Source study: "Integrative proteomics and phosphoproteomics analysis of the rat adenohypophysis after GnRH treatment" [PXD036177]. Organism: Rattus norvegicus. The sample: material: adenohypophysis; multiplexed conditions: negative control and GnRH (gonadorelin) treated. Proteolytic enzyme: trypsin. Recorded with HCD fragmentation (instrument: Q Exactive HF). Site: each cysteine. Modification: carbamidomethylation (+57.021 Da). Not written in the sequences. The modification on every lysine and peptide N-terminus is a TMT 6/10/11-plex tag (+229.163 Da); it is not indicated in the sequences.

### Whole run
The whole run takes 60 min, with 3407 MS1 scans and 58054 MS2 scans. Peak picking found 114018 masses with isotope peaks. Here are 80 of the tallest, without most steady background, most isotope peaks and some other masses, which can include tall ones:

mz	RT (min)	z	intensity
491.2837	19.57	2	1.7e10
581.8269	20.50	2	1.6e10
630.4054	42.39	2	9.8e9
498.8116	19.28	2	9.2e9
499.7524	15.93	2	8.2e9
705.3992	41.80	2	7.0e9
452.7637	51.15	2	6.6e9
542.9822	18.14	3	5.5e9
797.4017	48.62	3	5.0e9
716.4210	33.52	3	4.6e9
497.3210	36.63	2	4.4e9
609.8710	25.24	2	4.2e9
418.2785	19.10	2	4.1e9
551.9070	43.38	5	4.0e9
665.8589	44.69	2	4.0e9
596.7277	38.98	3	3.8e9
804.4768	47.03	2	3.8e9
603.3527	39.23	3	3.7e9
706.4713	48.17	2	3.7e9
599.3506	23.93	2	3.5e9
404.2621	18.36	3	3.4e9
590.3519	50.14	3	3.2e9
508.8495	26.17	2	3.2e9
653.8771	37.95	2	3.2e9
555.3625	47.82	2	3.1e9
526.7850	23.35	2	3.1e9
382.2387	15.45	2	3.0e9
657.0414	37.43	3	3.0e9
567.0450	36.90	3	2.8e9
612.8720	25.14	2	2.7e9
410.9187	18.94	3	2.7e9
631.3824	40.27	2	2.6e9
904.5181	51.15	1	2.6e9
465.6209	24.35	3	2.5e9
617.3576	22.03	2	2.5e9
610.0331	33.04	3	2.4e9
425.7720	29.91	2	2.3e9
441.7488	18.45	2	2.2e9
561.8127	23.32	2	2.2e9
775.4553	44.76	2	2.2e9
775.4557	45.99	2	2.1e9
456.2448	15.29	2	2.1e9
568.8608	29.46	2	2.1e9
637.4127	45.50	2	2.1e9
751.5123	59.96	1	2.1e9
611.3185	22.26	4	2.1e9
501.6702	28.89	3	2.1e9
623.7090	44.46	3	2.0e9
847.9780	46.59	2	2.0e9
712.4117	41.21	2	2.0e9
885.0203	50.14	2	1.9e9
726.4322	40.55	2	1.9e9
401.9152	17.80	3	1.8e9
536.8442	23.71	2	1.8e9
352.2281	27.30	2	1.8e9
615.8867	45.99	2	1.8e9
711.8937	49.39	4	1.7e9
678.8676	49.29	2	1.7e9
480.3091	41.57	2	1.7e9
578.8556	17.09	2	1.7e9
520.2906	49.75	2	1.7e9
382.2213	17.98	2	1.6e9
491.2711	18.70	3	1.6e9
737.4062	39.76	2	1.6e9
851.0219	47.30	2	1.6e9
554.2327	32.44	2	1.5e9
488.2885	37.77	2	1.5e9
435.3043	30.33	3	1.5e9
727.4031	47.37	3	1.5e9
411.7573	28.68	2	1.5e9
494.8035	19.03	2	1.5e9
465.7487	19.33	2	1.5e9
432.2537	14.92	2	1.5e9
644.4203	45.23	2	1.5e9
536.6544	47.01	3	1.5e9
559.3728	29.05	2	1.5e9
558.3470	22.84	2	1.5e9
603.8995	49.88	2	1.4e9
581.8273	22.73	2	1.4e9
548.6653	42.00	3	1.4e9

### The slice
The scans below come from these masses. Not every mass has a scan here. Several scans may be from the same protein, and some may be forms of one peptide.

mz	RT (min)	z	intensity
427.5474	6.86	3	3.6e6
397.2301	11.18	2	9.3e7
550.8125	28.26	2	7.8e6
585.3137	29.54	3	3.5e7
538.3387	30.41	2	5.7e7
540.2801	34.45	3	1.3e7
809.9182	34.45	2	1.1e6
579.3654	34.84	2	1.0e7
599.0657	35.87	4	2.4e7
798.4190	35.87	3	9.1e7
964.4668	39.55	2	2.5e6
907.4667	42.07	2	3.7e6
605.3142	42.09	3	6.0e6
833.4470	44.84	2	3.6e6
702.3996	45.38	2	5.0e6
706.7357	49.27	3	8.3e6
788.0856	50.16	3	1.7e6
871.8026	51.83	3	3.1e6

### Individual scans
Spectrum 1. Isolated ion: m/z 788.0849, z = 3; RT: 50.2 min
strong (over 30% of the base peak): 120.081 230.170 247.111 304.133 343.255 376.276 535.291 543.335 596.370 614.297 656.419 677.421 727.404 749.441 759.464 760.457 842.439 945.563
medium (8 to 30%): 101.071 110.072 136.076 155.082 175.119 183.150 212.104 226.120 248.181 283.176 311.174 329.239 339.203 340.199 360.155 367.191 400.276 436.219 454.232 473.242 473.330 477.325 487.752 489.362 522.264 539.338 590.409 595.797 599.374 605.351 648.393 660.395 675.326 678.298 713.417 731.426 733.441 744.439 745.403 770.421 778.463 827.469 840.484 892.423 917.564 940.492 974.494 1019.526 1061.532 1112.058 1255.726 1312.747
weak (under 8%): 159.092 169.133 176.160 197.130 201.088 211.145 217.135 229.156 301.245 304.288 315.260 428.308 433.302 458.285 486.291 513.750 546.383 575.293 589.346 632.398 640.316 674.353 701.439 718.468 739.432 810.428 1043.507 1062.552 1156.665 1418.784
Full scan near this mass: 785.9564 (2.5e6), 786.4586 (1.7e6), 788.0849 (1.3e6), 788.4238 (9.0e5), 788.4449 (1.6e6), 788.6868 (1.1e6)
Identified fragments: 101.071 Q immonium; 120.081 F immonium; 136.076 Y immonium; 230.170 whole tag; 376.276 y1; 486.291 b2; 539.338 y2; 596.370 y3; 599.374 b3; 713.417 b4; 727.404 y4; 810.428 b5-NH3; 827.469 b5; 840.484 y5; 974.494 b6; 1043.507 b7-H2O; 1061.532 b7
Ranking:
1) QQLNNM[+15.9949]SFAEIIMGYK with an M+1 precursor (very strong)
Source protein: Signal transducer and activator of transcription 3 (Stat3, P52631)

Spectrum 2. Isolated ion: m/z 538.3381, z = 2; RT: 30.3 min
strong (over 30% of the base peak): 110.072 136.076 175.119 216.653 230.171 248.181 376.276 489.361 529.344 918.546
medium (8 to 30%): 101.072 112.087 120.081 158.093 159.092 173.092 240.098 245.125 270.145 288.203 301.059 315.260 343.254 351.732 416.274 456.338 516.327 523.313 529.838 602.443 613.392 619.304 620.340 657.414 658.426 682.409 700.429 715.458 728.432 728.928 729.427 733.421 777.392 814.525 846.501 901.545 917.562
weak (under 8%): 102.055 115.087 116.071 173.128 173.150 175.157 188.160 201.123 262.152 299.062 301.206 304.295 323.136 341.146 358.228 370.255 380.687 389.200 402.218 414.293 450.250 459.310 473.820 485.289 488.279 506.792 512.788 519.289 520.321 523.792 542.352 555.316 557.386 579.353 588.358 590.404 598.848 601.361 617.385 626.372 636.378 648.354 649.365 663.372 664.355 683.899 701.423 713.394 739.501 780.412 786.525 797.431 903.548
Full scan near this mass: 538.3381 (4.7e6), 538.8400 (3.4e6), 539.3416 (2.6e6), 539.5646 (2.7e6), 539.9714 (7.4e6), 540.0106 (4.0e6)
Identified fragments: 112.087 R-NH3 immonium; 158.093 y1-NH3; 175.119 y1; 230.171 whole tag; 245.125 y2-NH3; 262.152 y2; 315.260 a1; 343.254 b1; 456.338 b2; 519.289 y5; 557.386 b3; 620.340 y6; 715.458 b5; 733.421 y7; 786.525 a6; 814.525 b6
Ranking:
1) LLTTGVSR (very strong)
Source protein: Coronin (Coro2b, F1LMV9)

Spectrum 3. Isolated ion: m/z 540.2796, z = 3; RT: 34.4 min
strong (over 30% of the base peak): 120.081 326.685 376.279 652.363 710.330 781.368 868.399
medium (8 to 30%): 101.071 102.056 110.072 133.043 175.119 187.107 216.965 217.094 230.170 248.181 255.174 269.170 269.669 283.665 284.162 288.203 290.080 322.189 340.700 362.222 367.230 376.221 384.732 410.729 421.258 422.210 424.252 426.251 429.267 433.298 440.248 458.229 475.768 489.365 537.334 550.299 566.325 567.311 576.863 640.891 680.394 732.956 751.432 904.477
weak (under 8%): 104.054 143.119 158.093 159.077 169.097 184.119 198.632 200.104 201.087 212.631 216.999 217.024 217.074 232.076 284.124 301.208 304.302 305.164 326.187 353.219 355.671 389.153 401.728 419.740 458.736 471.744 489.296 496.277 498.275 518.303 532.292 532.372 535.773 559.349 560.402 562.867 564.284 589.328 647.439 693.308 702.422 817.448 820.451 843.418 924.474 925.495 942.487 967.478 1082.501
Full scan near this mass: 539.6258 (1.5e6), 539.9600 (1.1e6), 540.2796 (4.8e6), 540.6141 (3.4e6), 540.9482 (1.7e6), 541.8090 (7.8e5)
Identified fragments: 102.056 E immonium; 110.072 H immonium; 120.081 F immonium; 133.043 C(cam) immonium; 158.093 y1-NH3; 159.077 internal SA; 169.097 internal VS-H2O; 175.119 y1; 184.119 b1²⁺; 187.107 internal VS; 212.631 b2²⁺; 230.170 whole tag; 232.076 internal AC; 269.170 b3²⁺; 290.080 internal CE; 305.164 y2-NH3; 322.189 y2; 326.685 b4²⁺; 355.671 y5²⁺; 367.230 b1; 376.221 b5²⁺; 389.153 internal CEV; 410.729 b6-H2O²⁺; 419.740 b6²⁺; 421.258 y3; 424.252 b2; 532.292 y4-H2O; 537.334 b3; 550.299 y4; 652.363 b4; 693.308 y5-NH3; 710.330 y5; 751.432 b5; 781.368 y6; 820.451 b6-H2O; 868.399 y7; 967.478 y8; 1082.501 y9
Ranking:
1) HGLDVSACEVFR (very strong)
Source protein: Coronin (Coro2b, F1LMV9)

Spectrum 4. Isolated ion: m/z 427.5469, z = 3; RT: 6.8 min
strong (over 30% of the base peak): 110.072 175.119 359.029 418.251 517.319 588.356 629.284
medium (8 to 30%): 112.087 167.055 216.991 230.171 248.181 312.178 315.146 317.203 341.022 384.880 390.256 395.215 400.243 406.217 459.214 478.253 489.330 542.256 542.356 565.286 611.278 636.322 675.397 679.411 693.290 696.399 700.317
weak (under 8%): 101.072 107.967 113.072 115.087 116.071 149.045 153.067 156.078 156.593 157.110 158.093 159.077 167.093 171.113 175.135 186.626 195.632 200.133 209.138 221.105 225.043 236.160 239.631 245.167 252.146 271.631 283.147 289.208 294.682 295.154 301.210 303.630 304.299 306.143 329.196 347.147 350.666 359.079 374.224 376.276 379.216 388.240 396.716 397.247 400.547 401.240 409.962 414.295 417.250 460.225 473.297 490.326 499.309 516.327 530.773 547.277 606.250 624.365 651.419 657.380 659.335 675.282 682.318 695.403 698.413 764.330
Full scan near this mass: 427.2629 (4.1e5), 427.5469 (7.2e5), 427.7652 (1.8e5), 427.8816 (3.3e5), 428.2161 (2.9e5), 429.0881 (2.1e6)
Identified fragments: 110.072 H immonium; 112.087 R-NH3 immonium; 156.593 y2²⁺; 157.110 y1-H2O; 158.093 y1-NH3; 159.077 internal AS; 171.113 internal VA; 175.119 y1; 230.171 whole tag; 271.631 y4-CH4SO²⁺; 289.208 a1; 295.154 y2-NH3; 303.630 y4²⁺; 312.178 y2; 315.146 y5-CH4SO²⁺; 317.203 b1; 347.147 y5²⁺; 390.256 a2; 395.215 y3-CH4SO; 400.243 b2-H2O; 406.217 precursor-CH4SO³⁺; 418.251 b2; 459.214 y3; 489.330 a3; 499.309 b3-H2O; 517.319 b3; 542.256 y4-CH4SO; 588.356 b4; 606.250 y4; 629.284 y5-CH4SO; 657.380 b5-H2O; 675.397 b5; 693.290 y5; 700.317 y6-CH4SO; 764.330 y6
Ranking:
1) STVASM[+15.9949]M[+15.9949]HR (very strong)
Source protein: Calcium/calmodulin-dependent protein kinase type II subunit delta (Camk2d, P15791) (or a close relative)

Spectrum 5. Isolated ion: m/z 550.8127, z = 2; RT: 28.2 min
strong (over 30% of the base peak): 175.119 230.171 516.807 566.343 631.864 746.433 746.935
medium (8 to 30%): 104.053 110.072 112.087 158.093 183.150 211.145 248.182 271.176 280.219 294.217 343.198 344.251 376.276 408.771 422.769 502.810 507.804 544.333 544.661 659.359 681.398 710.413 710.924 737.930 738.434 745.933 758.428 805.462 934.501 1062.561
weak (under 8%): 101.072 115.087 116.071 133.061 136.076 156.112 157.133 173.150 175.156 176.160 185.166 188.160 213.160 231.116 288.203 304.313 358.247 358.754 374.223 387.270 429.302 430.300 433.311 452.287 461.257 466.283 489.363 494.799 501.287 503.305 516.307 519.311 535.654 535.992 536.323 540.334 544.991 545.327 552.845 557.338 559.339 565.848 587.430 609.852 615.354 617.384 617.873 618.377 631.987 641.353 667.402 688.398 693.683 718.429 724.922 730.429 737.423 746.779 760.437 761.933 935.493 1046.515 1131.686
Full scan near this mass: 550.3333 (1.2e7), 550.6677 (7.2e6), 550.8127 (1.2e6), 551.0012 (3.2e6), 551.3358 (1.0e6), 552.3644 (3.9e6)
Identified fragments: no assignments
Ranking: unknown

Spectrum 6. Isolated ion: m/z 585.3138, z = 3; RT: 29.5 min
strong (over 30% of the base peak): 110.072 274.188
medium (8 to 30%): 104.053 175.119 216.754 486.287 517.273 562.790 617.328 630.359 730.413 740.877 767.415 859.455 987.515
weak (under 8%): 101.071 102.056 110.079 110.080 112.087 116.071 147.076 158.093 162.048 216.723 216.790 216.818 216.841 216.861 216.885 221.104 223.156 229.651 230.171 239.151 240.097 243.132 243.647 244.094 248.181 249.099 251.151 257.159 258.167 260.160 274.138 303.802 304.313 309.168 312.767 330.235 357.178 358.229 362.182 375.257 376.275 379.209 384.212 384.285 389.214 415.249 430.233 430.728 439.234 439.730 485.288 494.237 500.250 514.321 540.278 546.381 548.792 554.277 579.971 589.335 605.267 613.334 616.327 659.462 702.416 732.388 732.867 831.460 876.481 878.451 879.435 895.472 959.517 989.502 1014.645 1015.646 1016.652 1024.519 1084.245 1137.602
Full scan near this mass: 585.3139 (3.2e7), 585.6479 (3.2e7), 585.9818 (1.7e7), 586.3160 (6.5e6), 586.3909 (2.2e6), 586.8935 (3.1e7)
Identified fragments: 101.071 Q immonium; 102.056 E immonium; 104.053 M immonium; 110.072 H immonium; 112.087 R-NH3 immonium; 158.093 y1-NH3; 175.119 y1; 223.156 internal HL-CO; 230.171 whole tag; 243.132 internal LE; 244.094 internal QD; 251.151 internal HL; 257.159 y2-NH3; 274.188 y2; 330.235 a1; 357.178 internal LQD; 358.229 b1; 379.209 internal QHL; 384.212 y6²⁺; 389.214 y3; 439.234 y7-H2O²⁺; 439.730 y7-NH3²⁺; 486.287 b2; 494.237 internal HLQD; 500.250 y4-NH3; 517.273 y4; 554.277 b7-NH3²⁺; 562.790 b7²⁺; 589.335 a3; 613.334 y5-NH3; 617.328 b3; 630.359 y5; 702.416 a4; 730.413 b4; 740.877 b10²⁺; 767.415 y6; 831.460 a5; 859.455 b5; 878.451 y7-NH3; 895.472 y7; 959.517 a6; 987.515 b6; 1024.519 y8; 1137.602 y9
Ranking:
1) QQMLEQHLQDVR (very strong)
Source protein: Signal transducer and activator of transcription 3 (Stat3, P52631)

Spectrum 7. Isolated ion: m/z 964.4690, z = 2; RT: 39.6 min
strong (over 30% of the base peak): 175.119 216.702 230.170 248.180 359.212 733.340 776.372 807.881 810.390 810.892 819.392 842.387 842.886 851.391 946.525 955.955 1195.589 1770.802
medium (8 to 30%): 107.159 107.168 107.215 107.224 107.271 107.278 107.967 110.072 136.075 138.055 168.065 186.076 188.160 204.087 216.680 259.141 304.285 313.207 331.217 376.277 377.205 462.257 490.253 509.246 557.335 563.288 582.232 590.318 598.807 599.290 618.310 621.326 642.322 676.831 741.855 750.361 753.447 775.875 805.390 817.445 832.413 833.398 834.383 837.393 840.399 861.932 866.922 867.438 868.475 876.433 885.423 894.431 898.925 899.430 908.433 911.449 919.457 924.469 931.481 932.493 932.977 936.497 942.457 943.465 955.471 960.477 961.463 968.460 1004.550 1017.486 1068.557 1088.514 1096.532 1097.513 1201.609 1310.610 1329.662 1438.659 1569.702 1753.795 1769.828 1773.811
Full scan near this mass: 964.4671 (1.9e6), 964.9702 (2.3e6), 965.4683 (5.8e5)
Identified fragments: 136.075 Y immonium; 175.119 y1; 230.170 whole tag; 259.141 y2-NH3; 331.217 a1; 359.212 b1; 462.257 a2; 490.253 b2; 582.232 y4-NH3; 590.318 a3; 618.310 b3; 733.340 b4; 832.413 b5; 840.399 y6; 911.449 y7; 942.457 b6-H2O; 943.465 b6-H2O iso1; 955.471 precursor-H2O²⁺; 955.955 precursor-NH3²⁺; 960.477 b6; 968.460 y8; 1017.486 b7; 1088.514 b8; 1096.532 y9; 1195.589 y10; 1201.609 b9; 1310.610 y11; 1329.662 b10; 1438.659 y12; 1569.702 y13; 1753.795 b13
Ranking:
1) EMQDVQGALQCYTR (very strong)
Source protein: UDP-N-acetylglucosamine--peptide N-acetylglucosaminyltransferase 110 kDa subunit (Ogt, P56558)

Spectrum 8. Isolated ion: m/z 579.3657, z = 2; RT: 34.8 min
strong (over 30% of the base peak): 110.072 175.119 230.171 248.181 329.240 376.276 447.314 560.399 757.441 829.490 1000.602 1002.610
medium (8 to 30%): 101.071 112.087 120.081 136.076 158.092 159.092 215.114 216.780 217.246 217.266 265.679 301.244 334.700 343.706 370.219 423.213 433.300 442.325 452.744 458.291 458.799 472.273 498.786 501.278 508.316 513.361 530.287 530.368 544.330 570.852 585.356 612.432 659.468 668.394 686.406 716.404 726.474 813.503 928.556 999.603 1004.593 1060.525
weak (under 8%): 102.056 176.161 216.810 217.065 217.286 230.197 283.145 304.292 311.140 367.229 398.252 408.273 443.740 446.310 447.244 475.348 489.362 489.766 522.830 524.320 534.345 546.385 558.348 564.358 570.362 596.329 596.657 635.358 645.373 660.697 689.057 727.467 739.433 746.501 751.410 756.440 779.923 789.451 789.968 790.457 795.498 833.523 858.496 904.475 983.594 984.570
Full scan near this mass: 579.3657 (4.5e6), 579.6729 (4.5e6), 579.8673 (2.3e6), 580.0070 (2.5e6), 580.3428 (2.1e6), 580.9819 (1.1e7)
Identified fragments: 112.087 R-NH3 immonium; 158.092 y1-NH3; 175.119 y1; 215.114 y2-NH3; 230.171 whole tag; 301.244 a1; 329.240 b1; 442.325 b2; 513.361 b3; 570.362 precursor-H2O²⁺; 570.852 precursor-NH3²⁺; 612.432 b4; 645.373 y6; 716.404 y7; 726.474 b5; 795.498 b6-H2O; 813.503 b6; 829.490 y8; 983.594 b8
Ranking:
1) VLAVNSIGR (very strong)
Source protein: Receptor-type tyrosine-protein phosphatase F (Ptprf, Q64604)

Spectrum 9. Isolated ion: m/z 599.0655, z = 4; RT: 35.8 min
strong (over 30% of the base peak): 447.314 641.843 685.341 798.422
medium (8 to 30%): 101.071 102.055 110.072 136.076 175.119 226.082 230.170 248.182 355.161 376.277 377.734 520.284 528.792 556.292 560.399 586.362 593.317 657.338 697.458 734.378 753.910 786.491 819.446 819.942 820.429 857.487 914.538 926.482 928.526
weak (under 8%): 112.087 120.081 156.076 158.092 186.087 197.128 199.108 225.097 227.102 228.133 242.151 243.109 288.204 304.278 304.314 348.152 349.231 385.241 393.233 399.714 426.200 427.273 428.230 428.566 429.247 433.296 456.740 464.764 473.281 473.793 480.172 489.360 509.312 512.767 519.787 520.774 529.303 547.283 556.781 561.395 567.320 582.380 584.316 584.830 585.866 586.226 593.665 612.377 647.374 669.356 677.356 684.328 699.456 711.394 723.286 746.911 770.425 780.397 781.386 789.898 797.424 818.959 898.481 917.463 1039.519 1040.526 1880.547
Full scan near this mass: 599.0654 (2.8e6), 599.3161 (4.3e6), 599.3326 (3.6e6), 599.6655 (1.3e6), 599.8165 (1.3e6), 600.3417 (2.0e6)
Identified fragments: 101.071 Q immonium; 102.055 E immonium; 110.072 H immonium; 136.076 Y immonium; 158.092 internal NA-CO; 186.087 internal NA; 199.108 internal PE-CO; 227.102 internal PE; 230.170 whole tag; 242.151 internal IQ; 243.109 internal QN; 349.231 y4²⁺; 355.161 internal PEQ; 376.277 y1; 393.233 b1; 426.200 internal APEQ; 428.230 y9³⁺; 428.566 y9³⁺ iso1; 429.247 y5²⁺; 447.314 y2; 464.764 y6²⁺; 520.284 y7-NH3²⁺; 528.792 y7²⁺; 556.292 b2; 560.399 y3; 584.316 y8-H2O²⁺; 586.226 internal PEQAC; 593.317 y8²⁺; 641.843 y9²⁺; 657.338 a3; 677.356 y10²⁺; 685.341 b3; 697.458 y4; 723.286 internal PEQACH; 734.378 y11²⁺; 770.425 a4; 789.898 y12-NH3²⁺; 798.422 b4; 857.487 y5; 898.481 a5; 926.482 b5; 928.526 y6; 1040.526 b6
Ranking:
1) YYEIQNAPEQACHLAK (very strong)
Source protein: 14-3-3 protein gamma (Ywhag, P61983)

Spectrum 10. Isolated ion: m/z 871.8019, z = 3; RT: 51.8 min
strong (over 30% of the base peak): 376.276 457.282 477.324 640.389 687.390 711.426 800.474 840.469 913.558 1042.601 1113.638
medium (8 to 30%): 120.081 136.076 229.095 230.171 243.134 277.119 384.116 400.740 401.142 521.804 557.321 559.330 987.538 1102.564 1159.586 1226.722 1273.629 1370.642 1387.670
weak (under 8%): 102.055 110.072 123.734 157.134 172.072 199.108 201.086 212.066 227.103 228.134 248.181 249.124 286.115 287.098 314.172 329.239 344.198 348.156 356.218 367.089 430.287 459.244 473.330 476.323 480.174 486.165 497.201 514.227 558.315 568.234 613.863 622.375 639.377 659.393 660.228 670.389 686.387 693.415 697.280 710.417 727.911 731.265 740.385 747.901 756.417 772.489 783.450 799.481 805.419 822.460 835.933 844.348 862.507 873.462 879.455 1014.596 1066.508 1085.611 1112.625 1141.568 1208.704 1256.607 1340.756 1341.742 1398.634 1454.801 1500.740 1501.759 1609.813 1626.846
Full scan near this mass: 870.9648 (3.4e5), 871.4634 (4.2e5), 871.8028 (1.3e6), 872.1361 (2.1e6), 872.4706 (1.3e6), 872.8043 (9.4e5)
Identified fragments: 102.055 E immonium; 120.081 F immonium; 136.076 Y immonium; 172.072 internal NG; 201.086 internal EA; 228.134 internal IN; 229.095 internal NN; 230.171 whole tag; 243.134 internal IE; 249.124 internal FE-CO; 277.119 internal FE; 286.115 internal NNG; 287.098 internal NGD; 314.172 internal IEA; 329.239 b1; 348.156 internal FEA; 356.218 y4²⁺; 376.276 y1; 401.142 internal NNGD; 430.287 b2; 477.324 y2; 559.330 b3; 622.375 y3-H2O; 640.389 y3; 659.393 a4; 687.390 b4; 693.415 y4-H2O; 711.426 y4; 783.450 b5-NH3; 800.474 b5; 822.460 y5-H2O; 840.469 y5; 913.558 b6; 987.538 y6; 1042.601 b7; 1102.564 y7; 1113.638 b8; 1141.568 y8-H2O; 1159.586 y8; 1208.704 b9-H2O; 1226.722 b9; 1256.607 y9-NH3; 1273.629 y9; 1340.756 b10; 1370.642 y10-NH3; 1387.670 y10; 1454.801 b11; 1626.846 b13
Ranking:
1) VTEQLIEAINNGDFEAYTK (very strong)
Source protein: Calcium/calmodulin-dependent protein kinase type II subunit delta (Camk2d, P15791)

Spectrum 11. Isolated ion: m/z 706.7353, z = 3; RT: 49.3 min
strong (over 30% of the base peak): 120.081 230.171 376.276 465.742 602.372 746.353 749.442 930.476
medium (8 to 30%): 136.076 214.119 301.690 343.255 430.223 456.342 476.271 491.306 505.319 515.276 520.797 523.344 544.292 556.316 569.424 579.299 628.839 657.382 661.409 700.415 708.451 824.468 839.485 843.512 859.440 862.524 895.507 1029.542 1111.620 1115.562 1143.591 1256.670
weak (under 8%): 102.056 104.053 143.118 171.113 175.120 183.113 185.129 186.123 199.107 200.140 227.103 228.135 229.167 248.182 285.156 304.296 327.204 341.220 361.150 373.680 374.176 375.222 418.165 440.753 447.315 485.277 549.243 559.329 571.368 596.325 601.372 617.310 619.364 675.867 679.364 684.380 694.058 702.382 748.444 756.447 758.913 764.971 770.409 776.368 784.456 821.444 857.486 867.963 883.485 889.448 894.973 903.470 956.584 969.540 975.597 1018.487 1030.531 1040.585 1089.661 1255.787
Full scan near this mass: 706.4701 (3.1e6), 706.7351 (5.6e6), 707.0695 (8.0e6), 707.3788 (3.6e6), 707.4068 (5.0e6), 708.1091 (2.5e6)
Identified fragments: 102.056 E immonium; 120.081 F immonium; 143.118 internal AV-CO; 171.113 internal AV; 185.129 internal LA; 186.123 internal VN-CO; 199.107 internal PE-CO; 200.140 internal NI-CO; 214.119 internal VN; 227.103 internal PE; 228.135 internal NI; 230.171 whole tag; 285.156 internal AVN; 301.690 y3²⁺; 327.204 internal VNI; 341.220 internal NII; 375.222 y4²⁺; 376.276 y1; 505.319 y2; 602.372 y3; 617.310 b4; 746.353 b5; 749.442 y4; 859.440 b6; 862.524 y5; 930.476 b7; 1029.542 b8; 1089.661 y7; 1143.591 b9; 1256.670 b10
Ranking:
1) NSGEELAVNIIFPEK (very strong)
Source protein: Protein delta homolog 1 (Dlk1, O70534)

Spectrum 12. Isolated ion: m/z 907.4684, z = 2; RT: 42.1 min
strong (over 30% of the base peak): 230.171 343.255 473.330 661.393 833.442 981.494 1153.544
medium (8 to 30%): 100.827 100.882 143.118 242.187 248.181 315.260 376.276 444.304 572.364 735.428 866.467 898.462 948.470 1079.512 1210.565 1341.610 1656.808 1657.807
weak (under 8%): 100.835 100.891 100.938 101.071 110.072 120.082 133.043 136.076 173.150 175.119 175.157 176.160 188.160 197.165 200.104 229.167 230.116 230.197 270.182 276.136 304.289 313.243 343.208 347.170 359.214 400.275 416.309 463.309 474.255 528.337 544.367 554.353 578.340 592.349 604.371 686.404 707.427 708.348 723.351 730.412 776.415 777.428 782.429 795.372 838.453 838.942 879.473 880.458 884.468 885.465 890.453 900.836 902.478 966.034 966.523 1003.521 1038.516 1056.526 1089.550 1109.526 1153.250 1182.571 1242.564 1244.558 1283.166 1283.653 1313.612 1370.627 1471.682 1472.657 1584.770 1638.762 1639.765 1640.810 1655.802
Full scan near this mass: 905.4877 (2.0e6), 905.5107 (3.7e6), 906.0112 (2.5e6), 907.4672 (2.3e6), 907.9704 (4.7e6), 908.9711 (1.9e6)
Identified fragments: 101.071 Q immonium; 136.076 Y immonium; 230.116 internal TQ; 230.171 whole tag; 315.260 a1; 343.255 b1; 376.276 y1; 416.309 a2; 444.304 b2; 473.330 y2; 544.367 a3; 554.353 b3-H2O; 572.364 b3; 604.371 y3; 661.393 y4; 707.427 a4; 735.428 b4; 776.415 y5; 833.442 y6; 866.467 b5; 898.462 precursor-H2O²⁺; 948.470 y7; 981.494 b6; 1038.516 b7; 1079.512 y8; 1153.544 b8; 1182.571 a9; 1210.565 b9; 1242.564 y9; 1313.612 a10; 1341.610 b10; 1370.627 y10; 1471.682 y11
Ranking:
1) LTQYMDGN[+0.9840]GMPK (very strong)
Source protein: Calcium/calmodulin-dependent protein kinase type II subunit delta (Camk2d, P15791)

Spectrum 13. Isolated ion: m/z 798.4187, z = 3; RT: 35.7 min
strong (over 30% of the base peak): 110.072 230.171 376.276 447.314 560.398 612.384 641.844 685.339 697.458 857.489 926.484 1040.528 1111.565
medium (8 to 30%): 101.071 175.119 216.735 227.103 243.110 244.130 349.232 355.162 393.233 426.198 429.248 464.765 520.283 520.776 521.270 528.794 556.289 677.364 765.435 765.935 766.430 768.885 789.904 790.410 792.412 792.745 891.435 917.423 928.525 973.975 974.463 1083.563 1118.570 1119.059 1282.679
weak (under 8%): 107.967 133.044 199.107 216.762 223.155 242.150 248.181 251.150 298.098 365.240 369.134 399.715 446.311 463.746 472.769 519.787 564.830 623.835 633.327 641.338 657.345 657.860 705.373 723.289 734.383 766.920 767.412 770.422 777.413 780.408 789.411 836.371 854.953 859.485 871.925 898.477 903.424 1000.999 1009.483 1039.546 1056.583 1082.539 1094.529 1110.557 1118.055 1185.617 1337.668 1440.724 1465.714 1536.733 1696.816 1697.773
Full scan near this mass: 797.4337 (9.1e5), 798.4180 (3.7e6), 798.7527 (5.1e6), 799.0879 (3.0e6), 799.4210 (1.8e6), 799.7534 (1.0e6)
The same neutral mass as scan 9, at another charge and at about the same time. Recurring here: that scan's y5, y5²⁺, y6, y6²⁺, y7²⁺, y9²⁺, y10²⁺ and y11²⁺.
Identified fragments: 101.071 Q immonium; 110.072 H immonium; 133.044 C(cam) immonium; 199.107 internal PE-CO; 223.155 internal HL-CO; 227.103 internal PE; 230.171 whole tag; 242.150 internal IQ; 243.110 internal QN; 251.150 internal HL; 298.098 internal CH; 349.232 y4²⁺; 355.162 internal PEQ; 365.240 a1; 369.134 internal ACH; 376.276 y1; 393.233 b1; 426.198 internal APEQ; 429.248 y5²⁺; 447.314 y2; 464.765 y6²⁺; 520.283 y7-NH3²⁺; 528.794 y7²⁺; 560.398 y3; 633.327 y9-NH3²⁺; 641.844 y9²⁺; 657.345 a3; 677.364 y10²⁺; 685.339 b3; 697.458 y4; 723.289 internal PEQACH; 734.383 y11²⁺; 780.408 b4-H2O; 789.411 y12-H2O²⁺; 789.904 y12-NH3²⁺; 790.410 y12-NH3²⁺ iso1; 792.412 precursor-H2O³⁺; 792.745 precursor-NH3³⁺; 854.953 y13²⁺; 857.489 y5; 917.423 b13²⁺; 926.484 b5; 928.525 y6; 973.975 b14²⁺; 1000.999 y15²⁺; 1009.483 b15²⁺; 1039.546 y7-NH3; 1040.528 b6; 1056.583 y7; 1083.563 a7; 1094.529 b7-NH3; 1111.565 b7; 1185.617 y8; 1282.679 y9; 1337.668 b9; 1465.714 b10
Ranking:
1) YYEIQNAPEQACHLAK (very strong)
Source protein: 14-3-3 protein gamma (Ywhag, P61983)

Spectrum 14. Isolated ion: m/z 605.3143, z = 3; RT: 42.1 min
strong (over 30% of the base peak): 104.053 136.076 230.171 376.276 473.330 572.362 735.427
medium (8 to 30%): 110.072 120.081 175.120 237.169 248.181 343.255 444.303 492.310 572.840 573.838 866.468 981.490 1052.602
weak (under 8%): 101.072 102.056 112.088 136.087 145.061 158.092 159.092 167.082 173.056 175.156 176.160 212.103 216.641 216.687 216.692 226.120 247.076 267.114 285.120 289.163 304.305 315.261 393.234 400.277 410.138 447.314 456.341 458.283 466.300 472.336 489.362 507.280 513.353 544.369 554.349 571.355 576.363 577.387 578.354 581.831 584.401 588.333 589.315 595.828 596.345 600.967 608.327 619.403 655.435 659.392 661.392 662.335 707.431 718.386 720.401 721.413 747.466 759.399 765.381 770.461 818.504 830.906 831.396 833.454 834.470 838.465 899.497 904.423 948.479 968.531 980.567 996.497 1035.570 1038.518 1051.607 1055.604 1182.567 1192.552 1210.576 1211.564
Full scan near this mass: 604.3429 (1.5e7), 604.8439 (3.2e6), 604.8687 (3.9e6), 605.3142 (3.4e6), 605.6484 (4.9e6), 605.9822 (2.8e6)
Same neutral mass as scan 12, in a different charge state and at about the same time. Shared peaks include scan 12's b4, b5, b6, b7, b9, y1, y2 and y4.
Identified fragments: 101.072 Q immonium; 104.053 M immonium; 136.076 Y immonium; 145.061 internal DG-CO; 173.056 internal DG; 230.171 whole tag; 237.169 y2²⁺; 247.076 internal MD; 315.261 a1; 343.255 b1; 376.276 y1; 410.138 internal YMD; 444.303 b2; 473.330 y2; 544.369 a3; 554.349 b3-H2O; 572.362 b3; 661.392 y4; 707.431 a4; 735.427 b4; 759.399 y5-NH3; 866.468 b5; 981.490 b6; 1038.518 b7; 1182.567 a9; 1192.552 b9-H2O; 1210.576 b9
Ranking:
1) LTQYMDGN[+0.9840]GMPK (very strong)
Source protein: Calcium/calmodulin-dependent protein kinase type II subunit delta (Camk2d, P15791)

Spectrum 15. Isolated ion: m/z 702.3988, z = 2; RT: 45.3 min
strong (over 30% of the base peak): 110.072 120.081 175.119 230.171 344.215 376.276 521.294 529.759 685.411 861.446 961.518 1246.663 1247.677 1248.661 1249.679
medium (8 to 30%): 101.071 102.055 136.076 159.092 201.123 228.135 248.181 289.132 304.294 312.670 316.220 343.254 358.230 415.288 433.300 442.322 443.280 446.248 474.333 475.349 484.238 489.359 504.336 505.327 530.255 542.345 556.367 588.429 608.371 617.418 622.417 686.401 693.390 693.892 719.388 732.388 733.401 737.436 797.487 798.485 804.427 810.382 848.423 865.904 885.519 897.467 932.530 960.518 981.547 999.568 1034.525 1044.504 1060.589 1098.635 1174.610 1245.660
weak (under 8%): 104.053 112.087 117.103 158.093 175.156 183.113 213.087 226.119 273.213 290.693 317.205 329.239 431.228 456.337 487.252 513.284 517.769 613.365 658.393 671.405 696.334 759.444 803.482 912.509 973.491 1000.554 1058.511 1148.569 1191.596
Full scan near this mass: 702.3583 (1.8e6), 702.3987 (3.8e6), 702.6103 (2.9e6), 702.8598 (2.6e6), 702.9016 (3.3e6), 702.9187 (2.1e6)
Identified fragments: 102.055 E immonium; 104.053 M immonium; 112.087 R-NH3 immonium; 158.093 y1-NH3; 175.119 y1; 230.171 whole tag; 289.132 y2-NH3; 316.220 a1; 344.215 b1; 415.288 a2; 443.280 b2; 556.367 b3; 685.411 b4; 693.390 precursor-H2O²⁺; 693.892 precursor-NH3²⁺; 719.388 y6; 798.485 b5; 848.423 y7; 885.519 b6; 961.518 y8; 981.547 b7-H2O; 999.568 b7; 1060.589 y9; 1098.635 b8
Ranking:
1) NVLELSNVMR (very strong)
Source protein: Receptor-type tyrosine-protein phosphatase F (Ptprf, Q64604)

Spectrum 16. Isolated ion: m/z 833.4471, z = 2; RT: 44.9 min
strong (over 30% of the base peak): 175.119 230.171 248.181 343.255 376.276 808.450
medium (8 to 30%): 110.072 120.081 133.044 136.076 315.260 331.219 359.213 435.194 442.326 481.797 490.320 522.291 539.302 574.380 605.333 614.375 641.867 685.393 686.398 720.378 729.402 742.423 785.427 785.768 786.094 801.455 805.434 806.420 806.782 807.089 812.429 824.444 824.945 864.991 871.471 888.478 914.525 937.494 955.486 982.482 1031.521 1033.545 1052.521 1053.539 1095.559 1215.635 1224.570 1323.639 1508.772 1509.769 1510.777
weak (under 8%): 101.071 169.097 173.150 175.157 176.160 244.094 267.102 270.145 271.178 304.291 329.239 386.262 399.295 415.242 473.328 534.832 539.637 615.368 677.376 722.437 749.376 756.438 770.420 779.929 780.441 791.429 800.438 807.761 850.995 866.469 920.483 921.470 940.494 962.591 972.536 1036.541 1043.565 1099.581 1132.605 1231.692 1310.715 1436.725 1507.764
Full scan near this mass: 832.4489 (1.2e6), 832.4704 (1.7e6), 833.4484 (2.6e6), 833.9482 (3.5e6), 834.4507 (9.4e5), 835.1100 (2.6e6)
Identified fragments: 133.044 C(cam) immonium; 136.076 Y immonium; 175.119 y1; 230.171 whole tag; 271.178 y2-NH3; 315.260 a1; 343.255 b1; 442.326 b2; 614.375 b4; 729.402 b5; 800.438 b6; 824.444 precursor-H2O²⁺; 824.945 precursor-NH3²⁺; 866.469 y7; 871.471 b7; 937.494 y8; 1052.521 y9; 1215.635 b10; 1224.570 y11; 1323.639 y12
Ranking:
1) LVGDDAACIAYIR (very strong)
Source protein: Calcium/calmodulin-dependent protein kinase type II subunit delta (Camk2d, P15791)

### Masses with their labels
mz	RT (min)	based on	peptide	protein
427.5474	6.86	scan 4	STVASM[+15.9949]M[+15.9949]HR	Camk2d (or a close relative)
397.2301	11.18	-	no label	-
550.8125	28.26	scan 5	no label	-
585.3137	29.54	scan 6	QQMLEQHLQDVR	Stat3
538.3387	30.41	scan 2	LLTTGVSR	Coro2b
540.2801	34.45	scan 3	HGLDVSACEVFR	Coro2b
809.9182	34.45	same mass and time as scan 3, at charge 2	HGLDVSACEVFR	Coro2b
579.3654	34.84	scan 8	VLAVNSIGR	Ptprf
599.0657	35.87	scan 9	YYEIQNAPEQACHLAK	Ywhag
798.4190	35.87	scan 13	YYEIQNAPEQACHLAK	Ywhag
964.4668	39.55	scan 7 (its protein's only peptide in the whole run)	EMQDVQGALQCYTR	Ogt (rests on one peptide)
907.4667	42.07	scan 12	LTQYMDGN[+0.9840]GMPK	Camk2d
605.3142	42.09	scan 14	LTQYMDGN[+0.9840]GMPK	Camk2d
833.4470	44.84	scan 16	LVGDDAACIAYIR	Camk2d
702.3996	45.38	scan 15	NVLELSNVMR	Ptprf
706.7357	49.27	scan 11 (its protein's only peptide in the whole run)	NSGEELAVNIIFPEK	Dlk1 (rests on one peptide)
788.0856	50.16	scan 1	QQLNNM[+15.9949]SFAEIIMGYK with an M+1 precursor	Stat3
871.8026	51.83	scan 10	VTEQLIEAINNGDFEAYTK	Camk2d

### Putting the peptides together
- Scans 1 and 6: 2 peptides of Signal transducer and activator of transcription 3 (Stat3, P52631). These scans cover residues 141-152 and 643-658 of its 770 residues.
- Scans 2 and 3: 2 peptides of Coronin (Coro2b, F1LMV9). These scans cover residues 237-244 and 328-339 of its 480 residues.
- Scans 4, 10, 12, 14 and 16: 4 peptides of Calcium/calmodulin-dependent protein kinase type II subunit delta (Camk2d, P15791). These scans cover residues 276-284, 387-405 and 455-479 of its 533 residues. 1 of the peptides could also come from a close relative.
- Scans 8 and 15: 2 peptides of Receptor-type tyrosine-protein phosphatase F (Ptprf, Q64604). These scans cover residues 283-292 and 389-397 of its 1898 residues.